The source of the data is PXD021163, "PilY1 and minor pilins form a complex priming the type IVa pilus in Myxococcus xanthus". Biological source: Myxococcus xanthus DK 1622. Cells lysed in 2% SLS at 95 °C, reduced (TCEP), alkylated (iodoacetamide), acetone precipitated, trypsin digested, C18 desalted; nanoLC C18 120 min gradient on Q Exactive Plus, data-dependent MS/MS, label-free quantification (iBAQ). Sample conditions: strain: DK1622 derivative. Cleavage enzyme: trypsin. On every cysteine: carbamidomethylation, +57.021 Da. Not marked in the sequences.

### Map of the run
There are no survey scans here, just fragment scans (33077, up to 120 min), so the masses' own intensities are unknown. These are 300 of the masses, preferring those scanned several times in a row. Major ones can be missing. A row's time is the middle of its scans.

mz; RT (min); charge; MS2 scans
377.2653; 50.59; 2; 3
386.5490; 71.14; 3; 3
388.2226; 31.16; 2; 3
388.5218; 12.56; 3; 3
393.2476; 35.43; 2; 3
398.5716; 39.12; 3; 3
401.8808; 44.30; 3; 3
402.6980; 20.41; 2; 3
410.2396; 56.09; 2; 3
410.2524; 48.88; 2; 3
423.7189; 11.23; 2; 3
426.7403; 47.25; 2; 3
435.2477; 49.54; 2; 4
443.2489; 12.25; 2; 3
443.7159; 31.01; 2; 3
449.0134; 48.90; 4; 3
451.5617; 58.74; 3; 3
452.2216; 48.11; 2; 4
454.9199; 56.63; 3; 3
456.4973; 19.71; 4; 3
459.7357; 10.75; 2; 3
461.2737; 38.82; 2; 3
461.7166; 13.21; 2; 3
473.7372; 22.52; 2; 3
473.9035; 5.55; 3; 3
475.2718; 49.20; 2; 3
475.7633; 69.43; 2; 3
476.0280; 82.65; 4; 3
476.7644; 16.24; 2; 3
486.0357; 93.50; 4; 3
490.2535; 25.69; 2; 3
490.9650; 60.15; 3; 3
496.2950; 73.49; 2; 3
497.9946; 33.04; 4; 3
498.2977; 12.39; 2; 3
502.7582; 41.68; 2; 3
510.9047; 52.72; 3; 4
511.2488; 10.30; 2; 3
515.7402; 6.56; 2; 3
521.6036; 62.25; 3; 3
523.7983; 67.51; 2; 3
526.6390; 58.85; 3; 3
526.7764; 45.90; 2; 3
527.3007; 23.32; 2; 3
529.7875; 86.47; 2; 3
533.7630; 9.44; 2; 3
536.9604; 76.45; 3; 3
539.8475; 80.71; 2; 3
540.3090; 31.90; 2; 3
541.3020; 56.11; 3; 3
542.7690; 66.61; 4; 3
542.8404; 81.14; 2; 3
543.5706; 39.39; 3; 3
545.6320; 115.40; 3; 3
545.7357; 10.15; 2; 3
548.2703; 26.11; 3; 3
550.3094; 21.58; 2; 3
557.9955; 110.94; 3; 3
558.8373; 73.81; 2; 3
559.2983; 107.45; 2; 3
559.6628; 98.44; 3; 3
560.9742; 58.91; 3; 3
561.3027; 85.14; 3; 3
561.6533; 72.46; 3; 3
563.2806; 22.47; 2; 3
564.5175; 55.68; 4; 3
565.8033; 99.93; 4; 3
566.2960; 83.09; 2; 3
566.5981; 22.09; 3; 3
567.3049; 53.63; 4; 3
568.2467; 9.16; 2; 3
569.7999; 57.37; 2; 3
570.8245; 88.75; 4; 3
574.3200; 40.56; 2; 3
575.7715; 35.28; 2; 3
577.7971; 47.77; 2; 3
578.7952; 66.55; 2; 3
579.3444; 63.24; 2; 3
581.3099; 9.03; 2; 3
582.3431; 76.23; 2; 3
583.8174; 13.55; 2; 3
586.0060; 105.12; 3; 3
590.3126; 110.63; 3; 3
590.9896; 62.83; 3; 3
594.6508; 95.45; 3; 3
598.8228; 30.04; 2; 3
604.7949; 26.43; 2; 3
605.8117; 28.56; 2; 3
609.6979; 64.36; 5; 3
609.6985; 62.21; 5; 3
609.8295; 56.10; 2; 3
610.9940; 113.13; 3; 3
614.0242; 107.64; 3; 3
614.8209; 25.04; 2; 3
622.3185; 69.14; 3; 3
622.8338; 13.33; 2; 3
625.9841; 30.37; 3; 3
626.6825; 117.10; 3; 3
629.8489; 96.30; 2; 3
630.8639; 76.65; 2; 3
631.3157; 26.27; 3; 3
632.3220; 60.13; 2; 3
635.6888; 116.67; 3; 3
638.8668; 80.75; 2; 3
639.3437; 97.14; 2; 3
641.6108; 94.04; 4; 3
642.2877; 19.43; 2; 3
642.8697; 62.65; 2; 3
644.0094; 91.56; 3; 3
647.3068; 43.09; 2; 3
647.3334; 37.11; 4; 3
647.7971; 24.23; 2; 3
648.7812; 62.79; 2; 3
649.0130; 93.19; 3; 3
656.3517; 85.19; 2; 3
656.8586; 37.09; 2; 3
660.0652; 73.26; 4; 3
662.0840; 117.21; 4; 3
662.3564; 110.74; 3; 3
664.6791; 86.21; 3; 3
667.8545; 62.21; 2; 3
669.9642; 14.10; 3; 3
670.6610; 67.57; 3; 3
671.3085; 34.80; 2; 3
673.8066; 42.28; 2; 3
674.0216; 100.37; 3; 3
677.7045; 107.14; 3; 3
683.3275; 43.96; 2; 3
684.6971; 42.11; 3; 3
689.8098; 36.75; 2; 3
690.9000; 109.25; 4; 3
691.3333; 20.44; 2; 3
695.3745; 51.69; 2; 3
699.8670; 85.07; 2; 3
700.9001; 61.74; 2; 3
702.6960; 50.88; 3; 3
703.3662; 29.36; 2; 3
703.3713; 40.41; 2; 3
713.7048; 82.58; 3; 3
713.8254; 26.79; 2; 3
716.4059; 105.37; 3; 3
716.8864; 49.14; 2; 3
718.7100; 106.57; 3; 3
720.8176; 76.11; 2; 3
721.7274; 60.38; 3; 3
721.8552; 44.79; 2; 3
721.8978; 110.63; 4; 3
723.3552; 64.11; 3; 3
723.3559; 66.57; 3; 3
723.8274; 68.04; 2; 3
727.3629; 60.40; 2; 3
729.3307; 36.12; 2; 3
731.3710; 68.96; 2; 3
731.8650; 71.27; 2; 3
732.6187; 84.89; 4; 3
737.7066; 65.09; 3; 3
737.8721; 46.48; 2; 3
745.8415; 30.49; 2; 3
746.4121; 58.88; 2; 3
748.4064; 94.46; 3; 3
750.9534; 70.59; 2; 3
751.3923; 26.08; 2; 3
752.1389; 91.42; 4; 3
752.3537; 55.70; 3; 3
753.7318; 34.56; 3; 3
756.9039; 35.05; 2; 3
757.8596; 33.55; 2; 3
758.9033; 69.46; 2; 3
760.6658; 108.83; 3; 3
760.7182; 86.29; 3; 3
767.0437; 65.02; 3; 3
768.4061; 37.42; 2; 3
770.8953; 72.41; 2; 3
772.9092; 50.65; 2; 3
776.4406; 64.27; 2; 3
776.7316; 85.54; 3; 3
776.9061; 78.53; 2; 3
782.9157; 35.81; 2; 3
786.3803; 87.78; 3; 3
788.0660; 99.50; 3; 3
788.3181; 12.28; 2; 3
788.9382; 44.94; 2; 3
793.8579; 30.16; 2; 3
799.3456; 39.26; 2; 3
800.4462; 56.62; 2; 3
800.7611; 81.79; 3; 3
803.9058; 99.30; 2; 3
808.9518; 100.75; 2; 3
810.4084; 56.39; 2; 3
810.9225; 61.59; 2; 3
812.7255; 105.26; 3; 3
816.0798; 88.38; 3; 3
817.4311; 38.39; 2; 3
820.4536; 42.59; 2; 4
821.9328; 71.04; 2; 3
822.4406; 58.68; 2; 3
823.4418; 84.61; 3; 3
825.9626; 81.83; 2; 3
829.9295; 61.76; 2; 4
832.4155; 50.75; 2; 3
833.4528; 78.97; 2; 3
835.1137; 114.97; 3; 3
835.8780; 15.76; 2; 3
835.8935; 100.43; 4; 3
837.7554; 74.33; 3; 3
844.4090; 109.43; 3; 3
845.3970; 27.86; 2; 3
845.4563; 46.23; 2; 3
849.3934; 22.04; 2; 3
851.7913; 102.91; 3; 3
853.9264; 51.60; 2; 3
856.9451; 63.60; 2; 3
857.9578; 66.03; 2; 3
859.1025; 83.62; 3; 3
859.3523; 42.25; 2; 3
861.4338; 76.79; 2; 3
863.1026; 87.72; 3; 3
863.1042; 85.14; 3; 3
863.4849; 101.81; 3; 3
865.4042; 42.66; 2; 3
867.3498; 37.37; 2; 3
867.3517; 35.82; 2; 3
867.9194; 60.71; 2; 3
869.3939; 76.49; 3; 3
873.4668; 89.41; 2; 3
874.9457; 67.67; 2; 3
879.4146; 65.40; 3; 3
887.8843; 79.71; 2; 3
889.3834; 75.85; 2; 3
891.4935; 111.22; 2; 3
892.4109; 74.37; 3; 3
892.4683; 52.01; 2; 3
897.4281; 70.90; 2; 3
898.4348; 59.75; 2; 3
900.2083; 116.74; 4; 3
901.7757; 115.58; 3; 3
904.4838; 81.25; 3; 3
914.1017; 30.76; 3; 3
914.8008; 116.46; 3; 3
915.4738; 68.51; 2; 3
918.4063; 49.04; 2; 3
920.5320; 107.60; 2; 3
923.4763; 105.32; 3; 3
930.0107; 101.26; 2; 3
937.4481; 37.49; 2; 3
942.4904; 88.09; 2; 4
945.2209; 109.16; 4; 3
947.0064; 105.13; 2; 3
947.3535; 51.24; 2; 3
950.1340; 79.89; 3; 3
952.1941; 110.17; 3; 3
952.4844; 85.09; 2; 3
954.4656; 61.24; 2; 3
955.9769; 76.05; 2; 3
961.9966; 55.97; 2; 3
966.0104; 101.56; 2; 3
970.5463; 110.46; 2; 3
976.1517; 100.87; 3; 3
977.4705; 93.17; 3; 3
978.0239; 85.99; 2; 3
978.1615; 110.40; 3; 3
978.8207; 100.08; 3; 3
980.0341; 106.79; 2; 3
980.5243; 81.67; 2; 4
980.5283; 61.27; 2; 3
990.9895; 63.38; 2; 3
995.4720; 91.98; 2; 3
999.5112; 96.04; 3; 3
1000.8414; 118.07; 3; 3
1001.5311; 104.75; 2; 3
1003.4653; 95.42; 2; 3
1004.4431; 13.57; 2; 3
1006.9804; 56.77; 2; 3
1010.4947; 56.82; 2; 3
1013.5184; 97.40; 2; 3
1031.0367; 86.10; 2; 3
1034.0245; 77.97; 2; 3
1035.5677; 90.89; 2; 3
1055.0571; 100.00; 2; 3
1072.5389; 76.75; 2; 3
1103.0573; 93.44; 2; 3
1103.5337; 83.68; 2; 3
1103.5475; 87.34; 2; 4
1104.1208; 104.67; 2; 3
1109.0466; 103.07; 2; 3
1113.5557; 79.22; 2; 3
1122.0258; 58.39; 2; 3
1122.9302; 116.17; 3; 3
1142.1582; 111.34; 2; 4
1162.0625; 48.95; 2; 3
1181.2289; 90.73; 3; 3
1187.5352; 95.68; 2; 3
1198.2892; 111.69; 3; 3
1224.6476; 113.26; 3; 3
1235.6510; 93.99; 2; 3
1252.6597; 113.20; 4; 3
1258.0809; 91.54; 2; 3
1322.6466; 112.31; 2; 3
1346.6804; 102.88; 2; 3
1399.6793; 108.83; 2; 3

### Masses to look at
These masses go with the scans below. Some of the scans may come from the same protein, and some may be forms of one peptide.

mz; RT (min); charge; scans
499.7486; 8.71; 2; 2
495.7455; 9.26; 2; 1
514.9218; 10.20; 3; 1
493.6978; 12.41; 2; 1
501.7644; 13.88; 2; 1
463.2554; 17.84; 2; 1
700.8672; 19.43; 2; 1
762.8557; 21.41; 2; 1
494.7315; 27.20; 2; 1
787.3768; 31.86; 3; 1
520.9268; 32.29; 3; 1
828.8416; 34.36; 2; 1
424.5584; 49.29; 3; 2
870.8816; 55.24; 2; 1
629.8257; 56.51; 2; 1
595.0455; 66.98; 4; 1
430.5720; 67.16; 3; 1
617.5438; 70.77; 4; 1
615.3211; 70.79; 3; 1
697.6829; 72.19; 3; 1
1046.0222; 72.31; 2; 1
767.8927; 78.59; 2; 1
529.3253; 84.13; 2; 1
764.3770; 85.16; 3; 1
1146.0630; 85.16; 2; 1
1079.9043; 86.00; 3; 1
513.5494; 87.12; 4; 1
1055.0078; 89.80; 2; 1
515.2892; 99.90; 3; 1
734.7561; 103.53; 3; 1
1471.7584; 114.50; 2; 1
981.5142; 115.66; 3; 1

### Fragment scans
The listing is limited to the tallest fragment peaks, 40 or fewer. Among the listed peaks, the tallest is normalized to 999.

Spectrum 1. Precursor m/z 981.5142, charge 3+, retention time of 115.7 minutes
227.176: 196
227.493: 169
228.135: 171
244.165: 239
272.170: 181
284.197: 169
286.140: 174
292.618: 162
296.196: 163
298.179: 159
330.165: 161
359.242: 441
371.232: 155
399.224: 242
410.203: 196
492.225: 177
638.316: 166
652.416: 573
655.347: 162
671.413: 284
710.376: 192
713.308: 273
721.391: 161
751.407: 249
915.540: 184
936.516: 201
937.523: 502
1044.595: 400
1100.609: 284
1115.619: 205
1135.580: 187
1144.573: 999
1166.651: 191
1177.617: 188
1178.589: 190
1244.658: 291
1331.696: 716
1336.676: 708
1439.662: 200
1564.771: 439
Interpreted peaks:
ion	m/z
y3 +AIR	359.24
y6 +QAL	671.41
y8 +LM	915.54
y9 +E	1044.60
y10 +A	1115.62
y11 +E	1244.66
y12 +S	1331.70
b8-H2O	713.31
a3	228.14
int(SPT)	286.14
Proposed peptide: ASPTDTSAPVTITQIQSEAELMQALAIR
Certainty: high

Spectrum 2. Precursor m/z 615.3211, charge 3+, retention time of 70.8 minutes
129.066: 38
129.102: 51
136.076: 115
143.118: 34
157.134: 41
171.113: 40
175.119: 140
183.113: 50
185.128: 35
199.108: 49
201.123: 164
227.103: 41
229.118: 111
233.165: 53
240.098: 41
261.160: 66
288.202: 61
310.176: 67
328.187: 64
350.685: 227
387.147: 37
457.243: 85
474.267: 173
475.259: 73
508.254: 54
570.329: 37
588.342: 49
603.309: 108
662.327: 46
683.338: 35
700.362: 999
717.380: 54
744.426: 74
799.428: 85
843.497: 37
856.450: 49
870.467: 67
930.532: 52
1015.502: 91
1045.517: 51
Interpreted peaks:
ion	m/z
y1 +R	175.12
y4 +GIE	474.27
y5 +E	603.31
y6 +P	700.36
y6++	350.69
y7 +V	799.43
y8 +A	870.47
b2 +EV	229.12
b3 +V	328.19
b4 +F	475.26
b5 +I	588.34
b6 +E	717.38
b9 +EQA	1045.52
y6-NH3	683.34
b3-H2O	310.18
b4-H2O	457.24
b5-H2O	570.33
a2	201.12
int(AV-CO)	143.12
int(AV)	171.11
int(PE-CO)	199.11
int(PE)	227.10
int(FI-CO)	233.17
int(FI)	261.16
Proposed peptide: EVVFIEEQAVPEGIER
Certainty: very high

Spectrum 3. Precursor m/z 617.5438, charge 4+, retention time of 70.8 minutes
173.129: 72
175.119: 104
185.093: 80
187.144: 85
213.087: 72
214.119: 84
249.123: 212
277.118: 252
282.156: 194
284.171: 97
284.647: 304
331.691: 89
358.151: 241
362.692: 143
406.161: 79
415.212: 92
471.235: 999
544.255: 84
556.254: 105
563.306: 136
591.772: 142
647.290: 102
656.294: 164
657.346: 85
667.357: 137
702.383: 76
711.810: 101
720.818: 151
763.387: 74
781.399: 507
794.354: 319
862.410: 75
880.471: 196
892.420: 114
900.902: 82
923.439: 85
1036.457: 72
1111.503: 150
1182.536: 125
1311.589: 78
Interpreted peaks:
ion	m/z
y2 +HK	284.17
y3 +M	415.21
y4 +E	544.26
y5 +L	657.35
y7 +EH	923.44
y9 +GM	1111.50
y9++	556.25
y10 +A	1182.54
y10++	591.77
y11 +E	1311.59
y11++	656.29
y12++ +E	720.82
y13++ +F	794.35
y16++ +GGV	900.90
b3 +HGY	358.15
b4 +L	471.24
b5++ +P	284.65
b6 +V	667.36
b7++ +G	362.69
b8 +G	781.40
b9 +V	880.47
y11-H2O++	647.29
y12-H2O++	711.81
b8-H2O	763.39
int(VGG)	214.12
int(FE-CO)	249.12
int(FE)	277.12
int(FEE)	406.16
Proposed peptide: HGYLPVGGVFEEAGMEHLEMHK
Certainty: very high

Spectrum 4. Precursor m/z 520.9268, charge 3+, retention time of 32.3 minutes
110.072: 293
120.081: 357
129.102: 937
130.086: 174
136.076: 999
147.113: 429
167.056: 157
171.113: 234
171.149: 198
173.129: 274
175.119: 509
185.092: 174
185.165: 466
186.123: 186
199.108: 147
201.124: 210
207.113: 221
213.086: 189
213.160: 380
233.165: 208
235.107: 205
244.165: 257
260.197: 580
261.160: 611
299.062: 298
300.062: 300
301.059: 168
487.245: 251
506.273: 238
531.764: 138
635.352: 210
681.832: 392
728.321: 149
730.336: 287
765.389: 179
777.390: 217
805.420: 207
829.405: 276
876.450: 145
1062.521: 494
Interpreted peaks:
ion	m/z
y1 +R	175.12
y5	635.35
y9	1062.52
y9++	531.76
y12++ +DGK	681.83
y13+++ +P	487.25
b2 +TP	199.11
a2	171.11
immonium F	120.08
Proposed peptide: TPDGKPSQDAELFR
Certainty: high

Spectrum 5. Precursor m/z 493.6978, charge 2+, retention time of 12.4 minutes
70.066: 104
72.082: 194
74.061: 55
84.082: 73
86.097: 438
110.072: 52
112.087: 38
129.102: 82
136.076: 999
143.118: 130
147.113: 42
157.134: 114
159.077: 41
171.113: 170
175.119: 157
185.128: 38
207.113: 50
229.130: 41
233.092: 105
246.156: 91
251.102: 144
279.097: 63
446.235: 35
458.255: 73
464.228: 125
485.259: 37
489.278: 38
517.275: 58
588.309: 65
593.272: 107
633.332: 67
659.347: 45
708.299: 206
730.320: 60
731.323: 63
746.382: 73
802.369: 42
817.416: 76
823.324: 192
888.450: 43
Interpreted peaks:
ion	m/z
y1 +R	175.12
y2 +A	246.16
y4 +SM	464.23
y5 +E	593.27
y6 +D	708.30
y7 +D	823.32
b2 +YD	279.10
y2-NH3	229.13
a2	251.10
immonium R-NH3	112.09
immonium Y	136.08
Proposed peptide: YDDESMAR
Certainty: very high

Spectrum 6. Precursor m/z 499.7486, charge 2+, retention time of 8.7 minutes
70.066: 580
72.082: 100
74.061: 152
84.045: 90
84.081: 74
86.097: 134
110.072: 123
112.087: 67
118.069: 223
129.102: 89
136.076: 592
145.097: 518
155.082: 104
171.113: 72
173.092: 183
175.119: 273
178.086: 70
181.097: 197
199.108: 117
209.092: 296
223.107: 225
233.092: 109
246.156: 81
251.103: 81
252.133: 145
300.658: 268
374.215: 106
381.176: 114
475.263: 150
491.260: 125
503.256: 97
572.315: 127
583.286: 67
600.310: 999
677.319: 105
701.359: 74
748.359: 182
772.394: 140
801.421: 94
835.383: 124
Interpreted peaks:
ion	m/z
y1 +R	175.12
y2 +A	246.16
y3 +Q	374.22
y4 +E	503.26
y4++	252.13
y5 +P	600.31
y5++	300.66
y6 +T	701.36
y7 +A	772.39
y5-NH3	583.29
b2-H2O	209.09
b4-H2O	381.18
a2	199.11
int(AT-CO)	145.10
int(AT-H2O)	155.08
int(AT)	173.09
immonium P	70.07
immonium T	74.06
immonium E-H2O	84.05
immonium R-NH3	112.09
Proposed peptide: EPATPEQAR
Certainty: very high

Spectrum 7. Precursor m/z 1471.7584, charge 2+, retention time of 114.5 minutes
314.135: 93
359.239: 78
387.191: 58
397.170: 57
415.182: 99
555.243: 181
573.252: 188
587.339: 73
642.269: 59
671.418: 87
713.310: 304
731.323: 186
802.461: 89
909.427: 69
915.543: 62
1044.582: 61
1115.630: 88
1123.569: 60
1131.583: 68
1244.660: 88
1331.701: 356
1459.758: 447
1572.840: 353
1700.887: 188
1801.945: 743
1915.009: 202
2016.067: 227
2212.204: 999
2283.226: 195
The same neutral mass as scan 1, in a different charge state. Shared peaks include scan 1's y3, y6, y8, y9, y10, y11 and y12.
Interpreted peaks:
ion	m/z
y3 +AIR	359.24
y6 +QAL	671.42
y7 +M	802.46
y8 +L	915.54
y9 +E	1044.58
y10 +A	1115.63
y11 +E	1244.66
y12 +S	1331.70
y13 +Q	1459.76
y14 +I	1572.84
y15 +Q	1700.89
y16 +T	1801.95
y17 +I	1915.01
y18 +T	2016.07
y20 +PV	2212.20
y21 +A	2283.23
b6	573.25
b8 +SA	731.32
b6-H2O	555.24
b7-H2O	642.27
b8-H2O	713.31
b10-H2O	909.43
b12-H2O	1123.57
int(PTD)	314.14
int(PTDT)	415.18
Proposed peptide: ASPTDTSAPVTITQIQSEAELMQALAIR
Certainty: very high

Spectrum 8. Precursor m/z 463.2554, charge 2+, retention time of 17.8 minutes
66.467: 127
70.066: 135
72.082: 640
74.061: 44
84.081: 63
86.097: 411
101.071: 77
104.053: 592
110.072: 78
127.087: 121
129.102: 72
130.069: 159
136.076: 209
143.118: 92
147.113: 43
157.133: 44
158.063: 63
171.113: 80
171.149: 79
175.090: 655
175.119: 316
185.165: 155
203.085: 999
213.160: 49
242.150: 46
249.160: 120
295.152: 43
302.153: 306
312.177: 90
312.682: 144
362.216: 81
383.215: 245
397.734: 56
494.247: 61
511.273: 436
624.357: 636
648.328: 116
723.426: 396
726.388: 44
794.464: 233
Interpreted peaks:
ion	m/z
y1 +R	175.12
y2 +H	312.18
y3 +A	383.22
y4 +Q	511.27
y5 +L	624.36
y5++	312.68
y6 +V	723.43
y6++	362.22
y7 +A	794.46
y7++	397.73
b2 +MA	203.09
b3 +V	302.15
y2-NH3	295.15
y4-NH3	494.25
a2	175.09
int(AV-CO)	143.12
int(AV)	171.11
int(VL-CO)	185.17
int(VL)	213.16
int(LQ)	242.15
immonium V	72.08
immonium L/I	86.10
immonium Q	101.07
immonium M	104.05
immonium H	110.07
Proposed peptide: MAVLQAHR
Certainty: very high

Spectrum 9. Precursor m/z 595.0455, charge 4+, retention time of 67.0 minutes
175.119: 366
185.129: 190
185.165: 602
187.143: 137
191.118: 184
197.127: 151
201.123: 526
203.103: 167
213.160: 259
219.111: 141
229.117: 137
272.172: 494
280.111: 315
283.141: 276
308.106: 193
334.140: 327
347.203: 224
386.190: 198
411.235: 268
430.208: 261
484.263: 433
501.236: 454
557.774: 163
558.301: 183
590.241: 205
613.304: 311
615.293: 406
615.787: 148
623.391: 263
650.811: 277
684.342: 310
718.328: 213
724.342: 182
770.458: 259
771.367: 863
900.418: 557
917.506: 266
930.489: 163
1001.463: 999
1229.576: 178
Interpreted peaks:
ion	m/z
y1 +R	175.12
y3 +TA	347.20
y4 +H	484.26
y5 +E	613.30
y6 +A	684.34
y7 +S	771.37
y7++	386.19
y8 +E	900.42
y9 +T	1001.46
y9++	501.24
y10++ +I	557.77
y11 +D	1229.58
y11++	615.29
y12++ +A	650.81
y13++ +F	724.34
b2 +VL	213.16
b7	623.39
b8 +F	770.46
b9 +C	930.49
a2	185.17
int(AF-CO)	191.12
int(DI-CO)	201.12
int(AF)	219.11
int(DI)	229.12
int(FC-CO)	280.11
int(PGGA)	283.14
int(FC)	308.11
int(FAD)	334.14
int(PGGAF)	430.21
int(PGGAFC)	590.24
Proposed peptide: VLKPGGAFCFADITESAEHTAR
Certainty: very high

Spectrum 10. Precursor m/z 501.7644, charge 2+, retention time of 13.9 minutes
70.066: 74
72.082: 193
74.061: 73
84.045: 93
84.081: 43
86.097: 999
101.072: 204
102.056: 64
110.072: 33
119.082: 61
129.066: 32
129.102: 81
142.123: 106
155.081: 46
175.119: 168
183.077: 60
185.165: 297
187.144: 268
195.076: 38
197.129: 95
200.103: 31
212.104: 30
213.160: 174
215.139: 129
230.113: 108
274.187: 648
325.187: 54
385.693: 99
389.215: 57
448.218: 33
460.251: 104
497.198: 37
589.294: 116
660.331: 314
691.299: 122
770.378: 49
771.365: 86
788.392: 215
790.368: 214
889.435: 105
Interpreted peaks:
ion	m/z
y1 +R	175.12
y2 +V	274.19
y3 +D	389.22
y4 +A	460.25
y5 +E	589.29
y6 +A	660.33
y7 +Q	788.39
y8 +T	889.44
b2 +IT	215.14
y7-H2O	770.38
y7-NH3	771.37
y7-H2O++	385.69
b2-H2O	197.13
b3-H2O	325.19
a2	187.14
int(QA)	200.10
int(TQ-H2O)	212.10
int(TQ)	230.11
immonium V	72.08
immonium T	74.06
immonium E-H2O	84.05
immonium L/I	86.10
immonium Q	101.07
immonium E	102.06
Proposed peptide: ITQAEADVR
Certainty: very high

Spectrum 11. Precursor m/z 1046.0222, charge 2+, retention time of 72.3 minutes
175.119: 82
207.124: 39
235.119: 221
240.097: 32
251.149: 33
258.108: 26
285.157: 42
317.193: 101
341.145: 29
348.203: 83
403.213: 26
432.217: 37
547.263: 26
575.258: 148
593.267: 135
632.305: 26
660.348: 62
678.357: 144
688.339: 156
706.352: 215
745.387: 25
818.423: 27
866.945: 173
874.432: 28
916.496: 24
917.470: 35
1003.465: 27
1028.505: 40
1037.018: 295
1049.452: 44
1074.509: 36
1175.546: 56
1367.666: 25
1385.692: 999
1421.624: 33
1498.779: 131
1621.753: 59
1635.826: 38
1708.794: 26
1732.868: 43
Interpreted peaks:
ion	m/z
y1 +R	175.12
y3 +AA	317.19
y4 +D	432.22
y6 +AE	632.31
y7 +I	745.39
y8 +E	874.43
y9 +E	1003.47
y10 +A	1074.51
y11 +T	1175.55
y13 +PI	1385.69
y14 +L	1498.78
y15 +H	1635.83
y15++	818.42
y16 +P	1732.87
y16++	866.95
y17++ +T	917.47
b2 +EQ	258.11
b5 +TPH	593.27
b6 +L	706.35
b8 +PI	916.50
y13-H2O	1367.67
b2-H2O	240.10
b3-H2O	341.15
b5-H2O	575.26
b6-H2O	688.34
a6	678.36
prec-H2O++	1037.02
int(PH-CO)	207.12
int(PH)	235.12
int(HL)	251.15
int(PHL)	348.20
Proposed peptide: EQTPHLPITAEEIAEDAAR
Certainty: very high

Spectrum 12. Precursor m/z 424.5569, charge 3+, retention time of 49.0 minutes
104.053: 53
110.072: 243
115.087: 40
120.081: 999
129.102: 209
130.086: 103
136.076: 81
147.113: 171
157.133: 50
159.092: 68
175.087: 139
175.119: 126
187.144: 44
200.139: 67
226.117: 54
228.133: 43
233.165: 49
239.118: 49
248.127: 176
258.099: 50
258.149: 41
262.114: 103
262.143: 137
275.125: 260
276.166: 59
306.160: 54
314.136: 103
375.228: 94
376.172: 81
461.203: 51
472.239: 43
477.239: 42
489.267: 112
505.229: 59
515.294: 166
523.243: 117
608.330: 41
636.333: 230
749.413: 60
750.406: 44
Interpreted peaks:
ion	m/z
y1 +K	147.11
y2 +D	262.14
y3 +L	375.23
y4 +N	489.27
y6 +LF	749.41
b2 +HH	275.13
b3 +T	376.17
b4 +F	523.24
b5 +L	636.33
y1-H2O	129.10
y1-NH3	130.09
y4-NH3	472.24
b4-H2O	505.23
a5	608.33
int(NL-CO)	200.14
int(NL)	228.13
immonium H	110.07
immonium F	120.08
Proposed peptide: HHTFLFNLDK
Certainty: very high

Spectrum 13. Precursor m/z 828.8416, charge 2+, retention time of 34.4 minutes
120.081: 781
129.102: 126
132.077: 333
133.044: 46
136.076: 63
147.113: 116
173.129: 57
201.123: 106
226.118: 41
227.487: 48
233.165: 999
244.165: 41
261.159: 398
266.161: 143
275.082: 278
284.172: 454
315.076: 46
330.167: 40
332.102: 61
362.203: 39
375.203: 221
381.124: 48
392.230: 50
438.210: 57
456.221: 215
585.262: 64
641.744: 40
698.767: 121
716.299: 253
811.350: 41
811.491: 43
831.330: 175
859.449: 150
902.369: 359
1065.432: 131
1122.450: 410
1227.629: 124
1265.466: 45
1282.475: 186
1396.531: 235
Interpreted peaks:
ion	m/z
y1 +K	147.11
y2 +H	284.17
y4 +GD	456.22
y5 +E	585.26
y6 +M	716.30
y7 +D	831.33
y8 +A	902.37
y9 +Y	1065.43
y10 +G	1122.45
y11 +C	1282.48
y11++	641.74
y12 +N	1396.53
y12++	698.77
b2 +FI	261.16
b3 +N	375.20
y1-H2O	129.10
y2-H2O	266.16
y4-H2O	438.21
y11-NH3	1265.47
a2	233.17
int(NC)	275.08
int(NCG)	332.10
int(CGY)	381.12
immonium F	120.08
immonium C(cam)	133.04
immonium Y	136.08
Proposed peptide: FINCGYADMEGDHK
Certainty: very high

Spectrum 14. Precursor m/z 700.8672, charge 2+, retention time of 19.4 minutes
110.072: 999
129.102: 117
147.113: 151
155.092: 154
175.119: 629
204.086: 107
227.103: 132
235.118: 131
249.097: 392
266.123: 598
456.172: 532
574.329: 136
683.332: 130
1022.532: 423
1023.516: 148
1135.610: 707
Interpreted peaks:
ion	m/z
y1 +R	175.12
y5	574.33
y9	1022.53
y10 +L	1135.61
b2 +HQ	266.12
b2-NH3	249.10
immonium H	110.07
Proposed peptide: HQLAYVDEAAKR
Certainty: high

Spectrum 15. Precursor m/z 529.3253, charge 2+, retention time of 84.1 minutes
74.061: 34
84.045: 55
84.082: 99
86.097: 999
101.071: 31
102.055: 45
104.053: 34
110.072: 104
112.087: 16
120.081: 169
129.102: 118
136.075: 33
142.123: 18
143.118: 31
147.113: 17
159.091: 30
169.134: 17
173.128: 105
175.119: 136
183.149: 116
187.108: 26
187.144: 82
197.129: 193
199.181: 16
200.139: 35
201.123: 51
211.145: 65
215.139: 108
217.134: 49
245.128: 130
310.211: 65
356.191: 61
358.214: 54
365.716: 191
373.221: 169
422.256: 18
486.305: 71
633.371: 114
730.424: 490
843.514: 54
Interpreted peaks:
ion	m/z
y1 +R	175.12
y3 +PT	373.22
y4 +I	486.31
y5 +F	633.37
y6 +P	730.42
y6++	365.72
y7 +L	843.51
y7++	422.26
b2 +LT	215.14
y3-NH3	356.19
b2-H2O	197.13
b3-H2O	310.21
a2	187.14
int(LP-CO)	183.15
int(LP)	211.15
int(PF-CO)	217.13
int(PF)	245.13
int(LPF)	358.21
immonium T	74.06
immonium L/I	86.10
immonium R-NH3	112.09
immonium F	120.08
Proposed peptide: LTLPFIPTR
Certainty: very high

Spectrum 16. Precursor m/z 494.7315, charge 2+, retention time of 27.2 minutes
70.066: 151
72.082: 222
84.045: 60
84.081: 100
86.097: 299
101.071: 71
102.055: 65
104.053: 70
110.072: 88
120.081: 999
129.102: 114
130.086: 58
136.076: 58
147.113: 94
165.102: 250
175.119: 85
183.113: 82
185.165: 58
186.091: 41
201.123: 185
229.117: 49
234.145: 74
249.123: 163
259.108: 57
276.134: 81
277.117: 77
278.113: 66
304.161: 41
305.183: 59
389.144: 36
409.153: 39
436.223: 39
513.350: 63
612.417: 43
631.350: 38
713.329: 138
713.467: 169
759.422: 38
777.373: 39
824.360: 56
Interpreted peaks:
ion	m/z
y1 +K	147.11
y2 +S	234.15
y3 +A	305.18
y4 +M	436.22
y6 +YN	713.33
b2 +FQ	276.13
y1-H2O	129.10
y1-NH3	130.09
y7-NH3	824.36
b2-NH3	259.11
int(YNM)	409.15
immonium Q-NH3	84.05
immonium K-NH3	84.08
immonium Q	101.07
immonium M	104.05
immonium F	120.08
immonium Y	136.08
Proposed peptide: FQYNMASK
Certainty: very high

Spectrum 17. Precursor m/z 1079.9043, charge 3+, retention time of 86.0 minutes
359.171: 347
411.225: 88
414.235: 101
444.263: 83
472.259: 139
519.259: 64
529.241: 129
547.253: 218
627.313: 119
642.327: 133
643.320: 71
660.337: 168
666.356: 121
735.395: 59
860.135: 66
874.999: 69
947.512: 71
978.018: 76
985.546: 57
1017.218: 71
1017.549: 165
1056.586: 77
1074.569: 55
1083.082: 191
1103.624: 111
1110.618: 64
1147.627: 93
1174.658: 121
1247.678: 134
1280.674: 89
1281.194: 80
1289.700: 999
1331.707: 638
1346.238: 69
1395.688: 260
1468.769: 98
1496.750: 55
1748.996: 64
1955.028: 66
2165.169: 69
Interpreted peaks:
ion	m/z
y9	947.51
y11 +SI	1147.63
y13 +PS	1331.71
y13++	666.36
y14 +H	1468.77
y18	1955.03
y18++	978.02
y20 +PL	2165.17
y20++	1083.08
y24++	1289.70
y25++ +I	1346.24
y28+++ +PNF	1017.22
b5	547.25
b6 +I	660.34
y20-NH3++	1074.57
y24-H2O++	1280.67
y24-NH3++	1281.19
b5-H2O	529.24
b6-H2O	642.33
b6-NH3	643.32
a5	519.26
int(PNF)	359.17
int(PSTK)	414.24
int(PNFI)	472.26
y28+++ isotope	1017.55
Proposed peptide: TSPNFIPSTKPLPFELHPSSIQGQGAFAIR
Certainty: high

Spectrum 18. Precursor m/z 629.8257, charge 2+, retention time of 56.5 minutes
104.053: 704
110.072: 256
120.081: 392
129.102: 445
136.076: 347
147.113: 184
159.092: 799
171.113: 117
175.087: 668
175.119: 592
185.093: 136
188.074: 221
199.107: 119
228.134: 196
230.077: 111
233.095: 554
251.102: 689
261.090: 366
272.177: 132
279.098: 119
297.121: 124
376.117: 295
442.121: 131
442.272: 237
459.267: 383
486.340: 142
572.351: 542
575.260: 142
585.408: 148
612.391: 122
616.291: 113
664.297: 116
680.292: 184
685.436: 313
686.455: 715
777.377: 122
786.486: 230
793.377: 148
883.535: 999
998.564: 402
Interpreted peaks:
ion	m/z
y1 +R	175.12
y4 +ANV	459.27
y5 +L	572.35
y6 +L	685.44
y7 +T	786.49
y8 +P	883.54
y8++	442.27
y9 +D	998.56
b2 +ME	261.09
b3 +D	376.12
a2	233.10
int(PT-CO)	171.11
int(PT)	199.11
immonium M	104.05
Proposed peptide: MEDPTLLANVR
Certainty: very high
Likely interfering peptide: GGDDNITVIVVR [z=2] - b3 230.08, y4 486.34, y5 585.41, y6 686.46

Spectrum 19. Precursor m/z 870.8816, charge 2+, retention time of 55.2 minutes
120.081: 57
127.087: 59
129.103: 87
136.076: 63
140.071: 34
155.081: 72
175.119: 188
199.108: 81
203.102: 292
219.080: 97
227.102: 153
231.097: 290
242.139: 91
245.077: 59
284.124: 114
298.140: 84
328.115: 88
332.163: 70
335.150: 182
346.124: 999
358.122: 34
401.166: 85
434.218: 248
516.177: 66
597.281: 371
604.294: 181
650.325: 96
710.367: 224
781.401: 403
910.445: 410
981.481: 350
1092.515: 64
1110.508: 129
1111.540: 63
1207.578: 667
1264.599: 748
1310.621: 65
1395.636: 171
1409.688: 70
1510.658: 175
Interpreted peaks:
ion	m/z
y1 +R	175.12
y2 +C	335.15
y3 +V	434.22
y4 +Y	597.28
y5 +L	710.37
y6 +A	781.40
y7 +E	910.45
y8 +A	981.48
y10 +PE	1207.58
y10++	604.29
y11 +G	1264.60
y12 +M	1395.64
y13 +D	1510.66
b2 +TE	231.10
b3 +D	346.12
y9-H2O	1092.52
b3-H2O	328.12
b5-H2O	516.18
a2	203.10
int(GP-CO)	127.09
int(GP)	155.08
int(PE-CO)	199.11
int(PE)	227.10
int(ED)	245.08
int(GPE)	284.12
int(PEA)	298.14
int(EAEA)	401.17
immonium Y	136.08
Proposed peptide: TEDMGPEAEALYVCR
Certainty: very high

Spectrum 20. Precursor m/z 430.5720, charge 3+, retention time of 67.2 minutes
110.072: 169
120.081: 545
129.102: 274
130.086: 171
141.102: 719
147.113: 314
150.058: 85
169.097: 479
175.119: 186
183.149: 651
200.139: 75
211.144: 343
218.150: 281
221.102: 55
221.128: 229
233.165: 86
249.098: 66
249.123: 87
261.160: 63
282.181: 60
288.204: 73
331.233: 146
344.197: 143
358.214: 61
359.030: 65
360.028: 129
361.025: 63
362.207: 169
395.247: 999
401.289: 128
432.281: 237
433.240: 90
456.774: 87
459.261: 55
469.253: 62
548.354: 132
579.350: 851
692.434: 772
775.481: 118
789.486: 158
Interpreted peaks:
ion	m/z
y1 +R	175.12
y2 +L	288.20
y3 +L	401.29
y4 +F	548.35
y6 +NL	775.48
y7++ +H	456.77
b2 +TF	249.12
a2	221.13
immonium H	110.07
immonium F	120.08
Proposed peptide: TFEHNLFLLR
Certainty: very high

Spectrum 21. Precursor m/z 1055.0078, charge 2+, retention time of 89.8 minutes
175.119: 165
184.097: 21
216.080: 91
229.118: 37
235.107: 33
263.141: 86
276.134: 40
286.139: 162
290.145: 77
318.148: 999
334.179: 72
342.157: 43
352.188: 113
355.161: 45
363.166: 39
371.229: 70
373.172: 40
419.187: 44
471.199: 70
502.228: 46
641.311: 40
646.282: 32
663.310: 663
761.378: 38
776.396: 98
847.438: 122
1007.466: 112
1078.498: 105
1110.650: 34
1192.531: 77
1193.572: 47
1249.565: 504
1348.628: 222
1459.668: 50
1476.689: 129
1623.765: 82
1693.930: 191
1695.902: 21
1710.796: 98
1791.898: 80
Interpreted peaks:
ion	m/z
y1 +R	175.12
y2 +D	290.15
y3 +E	419.19
y5 +PF	663.31
y6 +L	776.40
y7 +A	847.44
y8 +C	1007.47
y9 +A	1078.50
y10 +N	1192.53
y11 +G	1249.57
y12 +V	1348.63
y13 +Q	1476.69
y14 +F	1623.77
y15 +S	1710.80
b2 +LD	229.12
b3 +G	286.14
b7	761.38
y5-NH3	646.28
y13-NH3	1459.67
int(SF)	235.11
int(FQ)	276.13
int(SFQ)	363.17
int(DGLS)	373.17
Proposed peptide: LDGLSFQVGNACALPFEDR
Certainty: very high

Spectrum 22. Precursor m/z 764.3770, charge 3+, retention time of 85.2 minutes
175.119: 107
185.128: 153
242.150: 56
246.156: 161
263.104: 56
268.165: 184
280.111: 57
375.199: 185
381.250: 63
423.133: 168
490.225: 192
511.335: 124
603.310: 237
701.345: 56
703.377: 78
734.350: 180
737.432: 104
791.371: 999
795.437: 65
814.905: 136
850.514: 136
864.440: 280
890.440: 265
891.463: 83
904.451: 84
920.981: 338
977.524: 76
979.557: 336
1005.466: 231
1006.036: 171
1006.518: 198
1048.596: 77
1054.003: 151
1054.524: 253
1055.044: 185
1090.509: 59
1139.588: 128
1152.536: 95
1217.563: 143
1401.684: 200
Interpreted peaks:
ion	m/z
y1 +R	175.12
y2 +A	246.16
y3 +E	375.20
y4 +D	490.23
y5 +I	603.31
y6 +M	734.35
y7 +G	791.37
y8 +V	890.44
y9 +D	1005.47
y10 +F	1152.54
y18++	1054.00
b2 +AI	185.13
b3 +G	242.15
b5 +LR	511.34
b7 +PE	737.43
b8 +L	850.51
b9 +E	979.56
b10 +C	1139.59
b12 +FD	1401.68
b12++	701.35
int(FD)	263.10
int(CFD)	423.13
Proposed peptide: AIGLRPELECFDVGMIDEAR
Certainty: very high

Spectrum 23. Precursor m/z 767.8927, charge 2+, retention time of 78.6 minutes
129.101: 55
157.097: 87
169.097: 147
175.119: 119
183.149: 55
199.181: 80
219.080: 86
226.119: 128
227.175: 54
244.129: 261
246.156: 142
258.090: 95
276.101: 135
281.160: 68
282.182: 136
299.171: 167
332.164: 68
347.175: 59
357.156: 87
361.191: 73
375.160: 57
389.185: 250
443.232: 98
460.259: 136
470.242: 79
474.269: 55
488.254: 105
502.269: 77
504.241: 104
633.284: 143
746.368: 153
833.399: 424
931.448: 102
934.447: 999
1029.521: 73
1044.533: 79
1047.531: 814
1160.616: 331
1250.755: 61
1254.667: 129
Interpreted peaks:
ion	m/z
y1 +R	175.12
y2 +A	246.16
y4 +EE	504.24
y5 +E	633.28
y6 +L	746.37
y7 +S	833.40
y8 +T	934.45
y9 +L	1047.53
y10 +L	1160.62
b2 +VG	157.10
b3 +S	244.13
b5 +ML	488.25
y9-H2O	1029.52
b3-H2O	226.12
b4-H2O	357.16
b5-H2O	470.24
a2	129.10
a5	460.26
int(LL-CO)	199.18
int(SM)	219.08
int(LL)	227.18
int(GSM-H2O)	258.09
int(GSM)	276.10
int(SML)	332.16
int(GSML)	389.19
Proposed peptide: VGSMLLTSLEEEAR
Certainty: very high

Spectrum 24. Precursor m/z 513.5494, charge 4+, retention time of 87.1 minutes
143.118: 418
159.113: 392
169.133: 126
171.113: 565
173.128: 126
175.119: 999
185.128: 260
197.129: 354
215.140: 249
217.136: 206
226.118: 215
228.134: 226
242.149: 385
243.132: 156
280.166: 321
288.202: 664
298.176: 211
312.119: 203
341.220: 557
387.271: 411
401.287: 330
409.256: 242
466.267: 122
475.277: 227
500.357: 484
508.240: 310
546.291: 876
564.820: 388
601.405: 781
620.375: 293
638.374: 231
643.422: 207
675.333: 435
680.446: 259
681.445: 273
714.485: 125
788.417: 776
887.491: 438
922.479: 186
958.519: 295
Interpreted peaks:
ion	m/z
y1 +R	175.12
y4 +PHH	546.29
y5 +E	675.33
y6 +L	788.42
y7 +V	887.49
y8 +A	958.52
y10++ +GL	564.82
b2 +QV	228.13
b3 +I	341.22
b6-H2O	620.38
int(GLA)	242.15
int(PVT-H2O)	280.17
int(PVT)	298.18
Proposed peptide: QVIPVTVSVGLAVLEPHHR
Certainty: very high

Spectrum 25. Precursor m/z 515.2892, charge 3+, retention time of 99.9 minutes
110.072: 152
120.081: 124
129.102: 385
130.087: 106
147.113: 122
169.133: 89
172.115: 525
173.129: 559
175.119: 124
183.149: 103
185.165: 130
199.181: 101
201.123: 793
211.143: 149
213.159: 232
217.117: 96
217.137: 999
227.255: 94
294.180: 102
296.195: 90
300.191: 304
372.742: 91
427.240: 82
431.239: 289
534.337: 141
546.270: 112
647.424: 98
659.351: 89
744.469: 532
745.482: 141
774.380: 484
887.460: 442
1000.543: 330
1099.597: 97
Interpreted peaks:
ion	m/z
y1 +K	147.11
y2 +F	294.18
y3 +H	431.24
y4 +D	546.27
y5 +I	659.35
y6 +D	774.38
y7 +L	887.46
y8 +L	1000.54
y1-H2O	129.10
y1-NH3	130.09
b4-H2O	427.24
a2	217.14
int(LS-CO)	173.13
int(LV-CO)	185.17
int(LS)	201.12
int(LV)	213.16
int(SLV)	300.19
immonium H	110.07
immonium F	120.08
Proposed peptide: MLSLVLLDIDHFK
Certainty: very high

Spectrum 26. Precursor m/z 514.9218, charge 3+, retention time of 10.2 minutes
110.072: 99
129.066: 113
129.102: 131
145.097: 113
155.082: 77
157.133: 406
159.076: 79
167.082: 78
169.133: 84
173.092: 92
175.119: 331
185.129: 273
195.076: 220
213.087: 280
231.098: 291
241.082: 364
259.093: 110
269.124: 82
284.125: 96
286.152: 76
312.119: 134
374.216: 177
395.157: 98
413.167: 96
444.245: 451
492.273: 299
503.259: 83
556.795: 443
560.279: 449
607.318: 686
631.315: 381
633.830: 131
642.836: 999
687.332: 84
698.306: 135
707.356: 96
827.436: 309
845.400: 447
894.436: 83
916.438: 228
Interpreted peaks:
ion	m/z
y1 +R	175.12
y3 +QA	374.22
y4 +E	503.26
y5 +G	560.28
y6 +A	631.32
y8 +PV	827.44
y9++ +R	492.27
y10++ +E	556.80
y11++ +T	607.32
y12++ +A	642.84
y13++ +E	707.36
b2 +EE	259.09
y12-H2O++	633.83
b2-H2O	241.08
b3-H2O	312.12
b4-H2O	413.17
b6-H2O	698.31
b8-H2O	894.44
a2	231.10
int(AG)	129.07
int(AT-CO)	145.10
int(AT-H2O)	155.08
int(AT)	173.09
int(ER)	286.15
Proposed peptide: EEATERPVAGEQAR
Certainty: very high

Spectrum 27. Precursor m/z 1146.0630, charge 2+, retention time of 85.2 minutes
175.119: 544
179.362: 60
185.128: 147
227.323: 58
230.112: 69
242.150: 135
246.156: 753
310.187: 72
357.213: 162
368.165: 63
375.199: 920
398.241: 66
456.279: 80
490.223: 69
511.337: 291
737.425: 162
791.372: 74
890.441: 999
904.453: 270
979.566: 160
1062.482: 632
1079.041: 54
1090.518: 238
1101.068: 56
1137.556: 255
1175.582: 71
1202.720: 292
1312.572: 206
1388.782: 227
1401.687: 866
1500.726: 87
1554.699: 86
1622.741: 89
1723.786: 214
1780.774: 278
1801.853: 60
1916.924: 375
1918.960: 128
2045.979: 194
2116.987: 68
The same neutral mass as scan 22, in a different charge state and at about the same time. The peaks in common include that scan's b9, b12, y1, y2, y3, y4, y7 and y8.
Interpreted peaks:
ion	m/z
y1 +R	175.12
y2 +A	246.16
y3 +E	375.20
y4 +D	490.22
y7 +GMI	791.37
y8 +V	890.44
y11 +CFD	1312.57
y13 +LE	1554.70
y15 +PE	1780.77
b2 +AI	185.13
b3 +G	242.15
b5 +LR	511.34
b7 +PE	737.43
b9 +LE	979.57
b12 +CFD	1401.69
b13 +V	1500.73
b17	1916.92
b18 +E	2045.98
b19 +A	2116.99
prec-NH3++	1137.56
Proposed peptide: AIGLRPELECFDVGMIDEAR
Certainty: very high

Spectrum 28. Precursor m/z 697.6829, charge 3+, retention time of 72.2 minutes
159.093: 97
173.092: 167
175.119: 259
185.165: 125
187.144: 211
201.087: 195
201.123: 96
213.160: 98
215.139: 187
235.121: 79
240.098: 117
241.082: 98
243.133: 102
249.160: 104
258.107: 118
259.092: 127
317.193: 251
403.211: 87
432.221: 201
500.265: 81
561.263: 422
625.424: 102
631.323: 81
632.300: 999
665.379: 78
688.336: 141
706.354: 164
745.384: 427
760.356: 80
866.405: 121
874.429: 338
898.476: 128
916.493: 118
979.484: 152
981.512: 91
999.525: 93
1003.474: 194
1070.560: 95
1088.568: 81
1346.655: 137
The same neutral mass as scan 11, in a different charge state and at about the same time. The peaks in common include scan 11's b8, y1, y3, y4, y6, y7, y8 and y9.
Interpreted peaks:
ion	m/z
y1 +R	175.12
y3 +AA	317.19
y4 +D	432.22
y5 +E	561.26
y6 +A	632.30
y7 +I	745.38
y8 +E	874.43
y9 +E	1003.47
y18++	981.51
b2 +EQ	258.11
b6	706.35
b8 +PI	916.49
b10 +TA	1088.57
b12 +EE	1346.66
b2-H2O	240.10
b2-NH3	241.08
b6-H2O	688.34
b8-H2O	898.48
b9-H2O	999.53
b9-H2O++	500.27
b10-H2O	1070.56
int(TA)	173.09
int(IT-CO)	187.14
int(AE)	201.09
int(IT)	215.14
int(PH)	235.12
int(EI)	243.13
int(EE)	259.09
Proposed peptide: EQTPHLPITAEEIAEDAAR
Certainty: very high

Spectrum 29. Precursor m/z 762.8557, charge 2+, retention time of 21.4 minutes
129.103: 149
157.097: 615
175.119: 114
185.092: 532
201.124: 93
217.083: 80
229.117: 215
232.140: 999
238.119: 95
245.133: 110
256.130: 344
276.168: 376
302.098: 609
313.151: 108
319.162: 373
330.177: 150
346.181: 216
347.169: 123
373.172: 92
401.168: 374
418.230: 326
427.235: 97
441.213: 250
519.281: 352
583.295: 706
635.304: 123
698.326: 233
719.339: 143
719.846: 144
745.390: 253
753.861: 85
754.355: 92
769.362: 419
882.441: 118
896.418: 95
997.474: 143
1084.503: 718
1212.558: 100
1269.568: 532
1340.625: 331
Interpreted peaks:
ion	m/z
y1 +R	175.12
y2 +G	232.14
y3 +D	347.17
y5 +HV	583.30
y6 +D	698.33
y7 +A	769.36
y8 +I	882.44
y9 +D	997.47
y10 +S	1084.50
y11 +Q	1212.56
y12 +G	1269.57
y12++	635.30
y13 +A	1340.63
y14++ +P	719.34
b2 +SP	185.09
b3 +A	256.13
b4 +G	313.15
b5 +Q	441.21
b3-H2O	238.12
a2	157.10
prec-H2O++	753.86
prec-NH3++	754.36
int(DI-CO)	201.12
int(DI)	229.12
y14++ isotope	719.85
Proposed peptide: SPAGQSDIADHVDGR
Certainty: very high

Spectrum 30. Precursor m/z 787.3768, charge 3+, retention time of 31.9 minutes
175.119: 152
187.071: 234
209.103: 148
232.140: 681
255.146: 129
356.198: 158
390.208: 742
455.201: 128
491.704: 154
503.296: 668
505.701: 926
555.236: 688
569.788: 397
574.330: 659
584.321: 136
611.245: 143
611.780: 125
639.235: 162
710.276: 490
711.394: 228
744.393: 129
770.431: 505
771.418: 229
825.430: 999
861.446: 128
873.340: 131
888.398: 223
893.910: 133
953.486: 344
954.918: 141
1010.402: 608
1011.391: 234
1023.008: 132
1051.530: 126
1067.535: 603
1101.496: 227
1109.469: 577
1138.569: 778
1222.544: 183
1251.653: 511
Interpreted peaks:
ion	m/z
y1 +R	175.12
y2 +G	232.14
y4 +GT	390.21
y5 +I	503.30
y6 +A	574.33
y7 +H	711.39
y7++	356.20
y9 +GG	825.43
y10 +Q	953.49
y11 +N	1067.54
y12 +A	1138.57
y12++	569.79
y13 +I	1251.65
y15++ +HV	744.39
y17++ +AY	861.45
y20++ +DAH	1023.01
b2 +DA	187.07
b6	639.24
b7 +A	710.28
b8 +Y	873.34
b9 +H	1010.40
b9++	505.70
b10 +V	1109.47
b10++	555.24
b11 +I	1222.54
b11++	611.78
b17++	893.91
a6	611.25
int(AH)	209.10
Proposed peptide: DAEDAHAYHVIANQGGHAIGTGR
Certainty: very high

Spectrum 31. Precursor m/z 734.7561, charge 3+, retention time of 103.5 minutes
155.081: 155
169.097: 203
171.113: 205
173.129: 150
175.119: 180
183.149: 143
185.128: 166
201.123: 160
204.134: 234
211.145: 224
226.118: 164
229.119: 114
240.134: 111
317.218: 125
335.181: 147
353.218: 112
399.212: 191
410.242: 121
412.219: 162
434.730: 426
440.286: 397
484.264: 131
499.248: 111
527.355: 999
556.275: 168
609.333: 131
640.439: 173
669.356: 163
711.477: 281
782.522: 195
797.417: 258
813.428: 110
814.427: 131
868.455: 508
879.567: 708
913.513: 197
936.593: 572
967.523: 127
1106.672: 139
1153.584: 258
Interpreted peaks:
ion	m/z
y2 +GK	204.13
y3 +L	317.22
y5 +PL	527.36
y6 +L	640.44
y7 +A	711.48
y8 +A	782.52
y9 +P	879.57
y9++	440.29
y10 +G	936.59
b2 +PA	169.10
b5 +TAA	412.22
b6 +S	499.25
b7 +G	556.28
b8 +L	669.36
b9 +Q	797.42
b10 +A	868.46
b11 +V	967.52
b13 +EG	1153.58
int(GP)	155.08
int(GL)	171.11
int(LP-CO)	183.15
int(AL)	185.13
int(VE-CO)	201.12
int(LP)	211.15
int(GPA)	226.12
int(VE)	229.12
int(PAA)	240.13
int(PAAL)	353.22
Proposed peptide: PATAASGLQAVEGLGPAALPLLGK
Certainty: high

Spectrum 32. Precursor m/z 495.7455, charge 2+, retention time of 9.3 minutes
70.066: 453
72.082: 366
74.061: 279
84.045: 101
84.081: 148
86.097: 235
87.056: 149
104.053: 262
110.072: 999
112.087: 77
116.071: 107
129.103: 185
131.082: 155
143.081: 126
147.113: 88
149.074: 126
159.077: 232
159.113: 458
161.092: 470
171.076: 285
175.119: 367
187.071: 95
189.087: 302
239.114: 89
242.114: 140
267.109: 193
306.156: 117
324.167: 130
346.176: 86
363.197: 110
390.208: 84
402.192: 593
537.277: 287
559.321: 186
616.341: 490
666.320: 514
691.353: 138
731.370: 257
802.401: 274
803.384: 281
Interpreted peaks:
ion	m/z
y1 +R	175.12
y3 +ST	363.20
y5 +PV	559.32
y6 +G	616.34
y7 +D	731.37
y8 +A	802.40
b2 +TS	189.09
y3-NH3	346.18
b2-H2O	171.08
b3-H2O	242.11
a1	74.06
a2	161.09
int(SA-CO)	131.08
int(SA)	159.08
int(AD)	187.07
immonium P	70.07
immonium V	72.08
immonium R-NH3	112.09
Proposed peptide: TSADGPVSTR
Certainty: very high

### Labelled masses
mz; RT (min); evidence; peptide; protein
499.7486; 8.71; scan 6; EPATPEQAR; 3-keto-5-aminohexanoate cleavage protein (Q1D466)
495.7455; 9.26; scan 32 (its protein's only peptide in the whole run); TSADGPVSTR; Gamma-glutamylcyclotransferase (Q1D656) (rests on one peptide)
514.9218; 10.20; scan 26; EEATERPVAGEQAR; Conserved domain protein (Q1D5G2)
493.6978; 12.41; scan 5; YDDESMAR; SET domain protein (Q1D9S5)
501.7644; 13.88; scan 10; ITQAEADVR; SET domain protein (Q1D9S5)
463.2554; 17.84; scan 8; MAVLQAHR; Acetyltransferase, GNAT family (Q1D7W1)
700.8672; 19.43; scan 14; HQLAYVDEAAKR; 3-keto-5-aminohexanoate cleavage protein (Q1D466)
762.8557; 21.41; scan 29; SPAGQSDIADHVDGR; Methyltransferase type 12 domain-containing protein (Q1DA57)
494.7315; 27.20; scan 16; FQYNMASK; Conserved domain protein (Q1D5G2)
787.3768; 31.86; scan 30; DAEDAHAYHVIANQGGHAIGTGR; Acetyltransferase, GNAT family (Q1D7W1)
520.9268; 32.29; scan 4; TPDGKPSQDAELFR; 3-keto-5-aminohexanoate cleavage protein (Q1D466)
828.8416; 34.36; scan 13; FINCGYADMEGDHK; Conserved domain protein (Q1D5G2)
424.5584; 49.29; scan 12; HHTFLFNLDK; SET domain protein (Q1D9S5)
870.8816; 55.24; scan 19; TEDMGPEAEALYVCR; SET domain protein (Q1D9S5)
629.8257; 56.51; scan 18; MEDPTLLANVR; Methyltransferase type 12 domain-containing protein (Q1DA57)
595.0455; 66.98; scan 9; VLKPGGAFCFADITESAEHTAR; Conserved domain protein (Q1D5G2)
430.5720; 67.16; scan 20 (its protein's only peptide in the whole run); TFEHNLFLLR; folP (rests on one peptide)
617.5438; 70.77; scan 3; HGYLPVGGVFEEAGMEHLEMHK; Acetyltransferase, GNAT family (Q1D7W1)
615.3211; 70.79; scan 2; EVVFIEEQAVPEGIER; Acetyltransferase, GNAT family (Q1D7W1)
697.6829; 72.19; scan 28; EQTPHLPITAEEIAEDAAR; 3-keto-5-aminohexanoate cleavage protein (Q1D466)
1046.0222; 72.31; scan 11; EQTPHLPITAEEIAEDAAR; 3-keto-5-aminohexanoate cleavage protein (Q1D466)
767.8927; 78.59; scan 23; VGSMLLTSLEEEAR; Acetyltransferase, GNAT family (Q1D7W1)
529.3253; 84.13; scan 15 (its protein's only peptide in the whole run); LTLPFIPTR; mraY (rests on one peptide)
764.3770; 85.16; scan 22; AIGLRPELECFDVGMIDEAR; 3-keto-5-aminohexanoate cleavage protein (Q1D466)
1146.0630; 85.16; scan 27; AIGLRPELECFDVGMIDEAR; 3-keto-5-aminohexanoate cleavage protein (Q1D466)
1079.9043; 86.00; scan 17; TSPNFIPSTKPLPFELHPSSIQGQGAFAIR; SET domain protein (Q1D9S5)
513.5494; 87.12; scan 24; QVIPVTVSVGLAVLEPHHR; diguanylate cyclase (Q1D565)
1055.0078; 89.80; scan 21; LDGLSFQVGNACALPFEDR; Conserved domain protein (Q1D5G2)
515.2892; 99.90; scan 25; MLSLVLLDIDHFK; diguanylate cyclase (Q1D565)
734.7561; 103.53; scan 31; PATAASGLQAVEGLGPAALPLLGK; -
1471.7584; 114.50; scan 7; ASPTDTSAPVTITQIQSEAELMQALAIR; Acetyltransferase, GNAT family (Q1D7W1)
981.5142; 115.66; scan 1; ASPTDTSAPVTITQIQSEAELMQALAIR; Acetyltransferase, GNAT family (Q1D7W1)

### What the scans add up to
- Scans 1, 2, 3, 7, 8, 23 and 30: 6 peptides of Acetyltransferase, GNAT family (MXAN_3054, Q1D7W1). These scans cover residues 2-68, 89-96, 100-113 and 135-156 of its 158 residues.
- Scans 4, 6, 11, 14, 22, 27 and 28: 5 peptides of 3-keto-5-aminohexanoate cleavage protein (MXAN_4384, Q1D466). These scans cover residues 19-37, 52-65, 139-158, 210-221 and 261-269 of its 275 residues.
- Scans 5, 10, 12, 17 and 19: 5 peptides of SET domain protein (MXAN_2378, Q1D9S5). These scans cover residues 2-31, 47-73 and 129-143 of its 220 residues.
- Scans 9, 13, 16, 21 and 26: 5 peptides of Conserved domain protein (MXAN_3931, Q1D5G2). These scans cover residues 23-30, 39-52, 126-144, 171-192 and 271-284 of its 290 residues.
- Scans 18 and 29: 2 peptides of Methyltransferase type 12 domain-containing protein (MXAN_2245, Q1DA57). These scans cover residues 10-20 and 38-52 of its 401 residues.
- Scans 24 and 25: 2 peptides of diguanylate cyclase (MXAN_4029, Q1D565). These scans cover residues 162-174 and 247-265 of its 291 residues.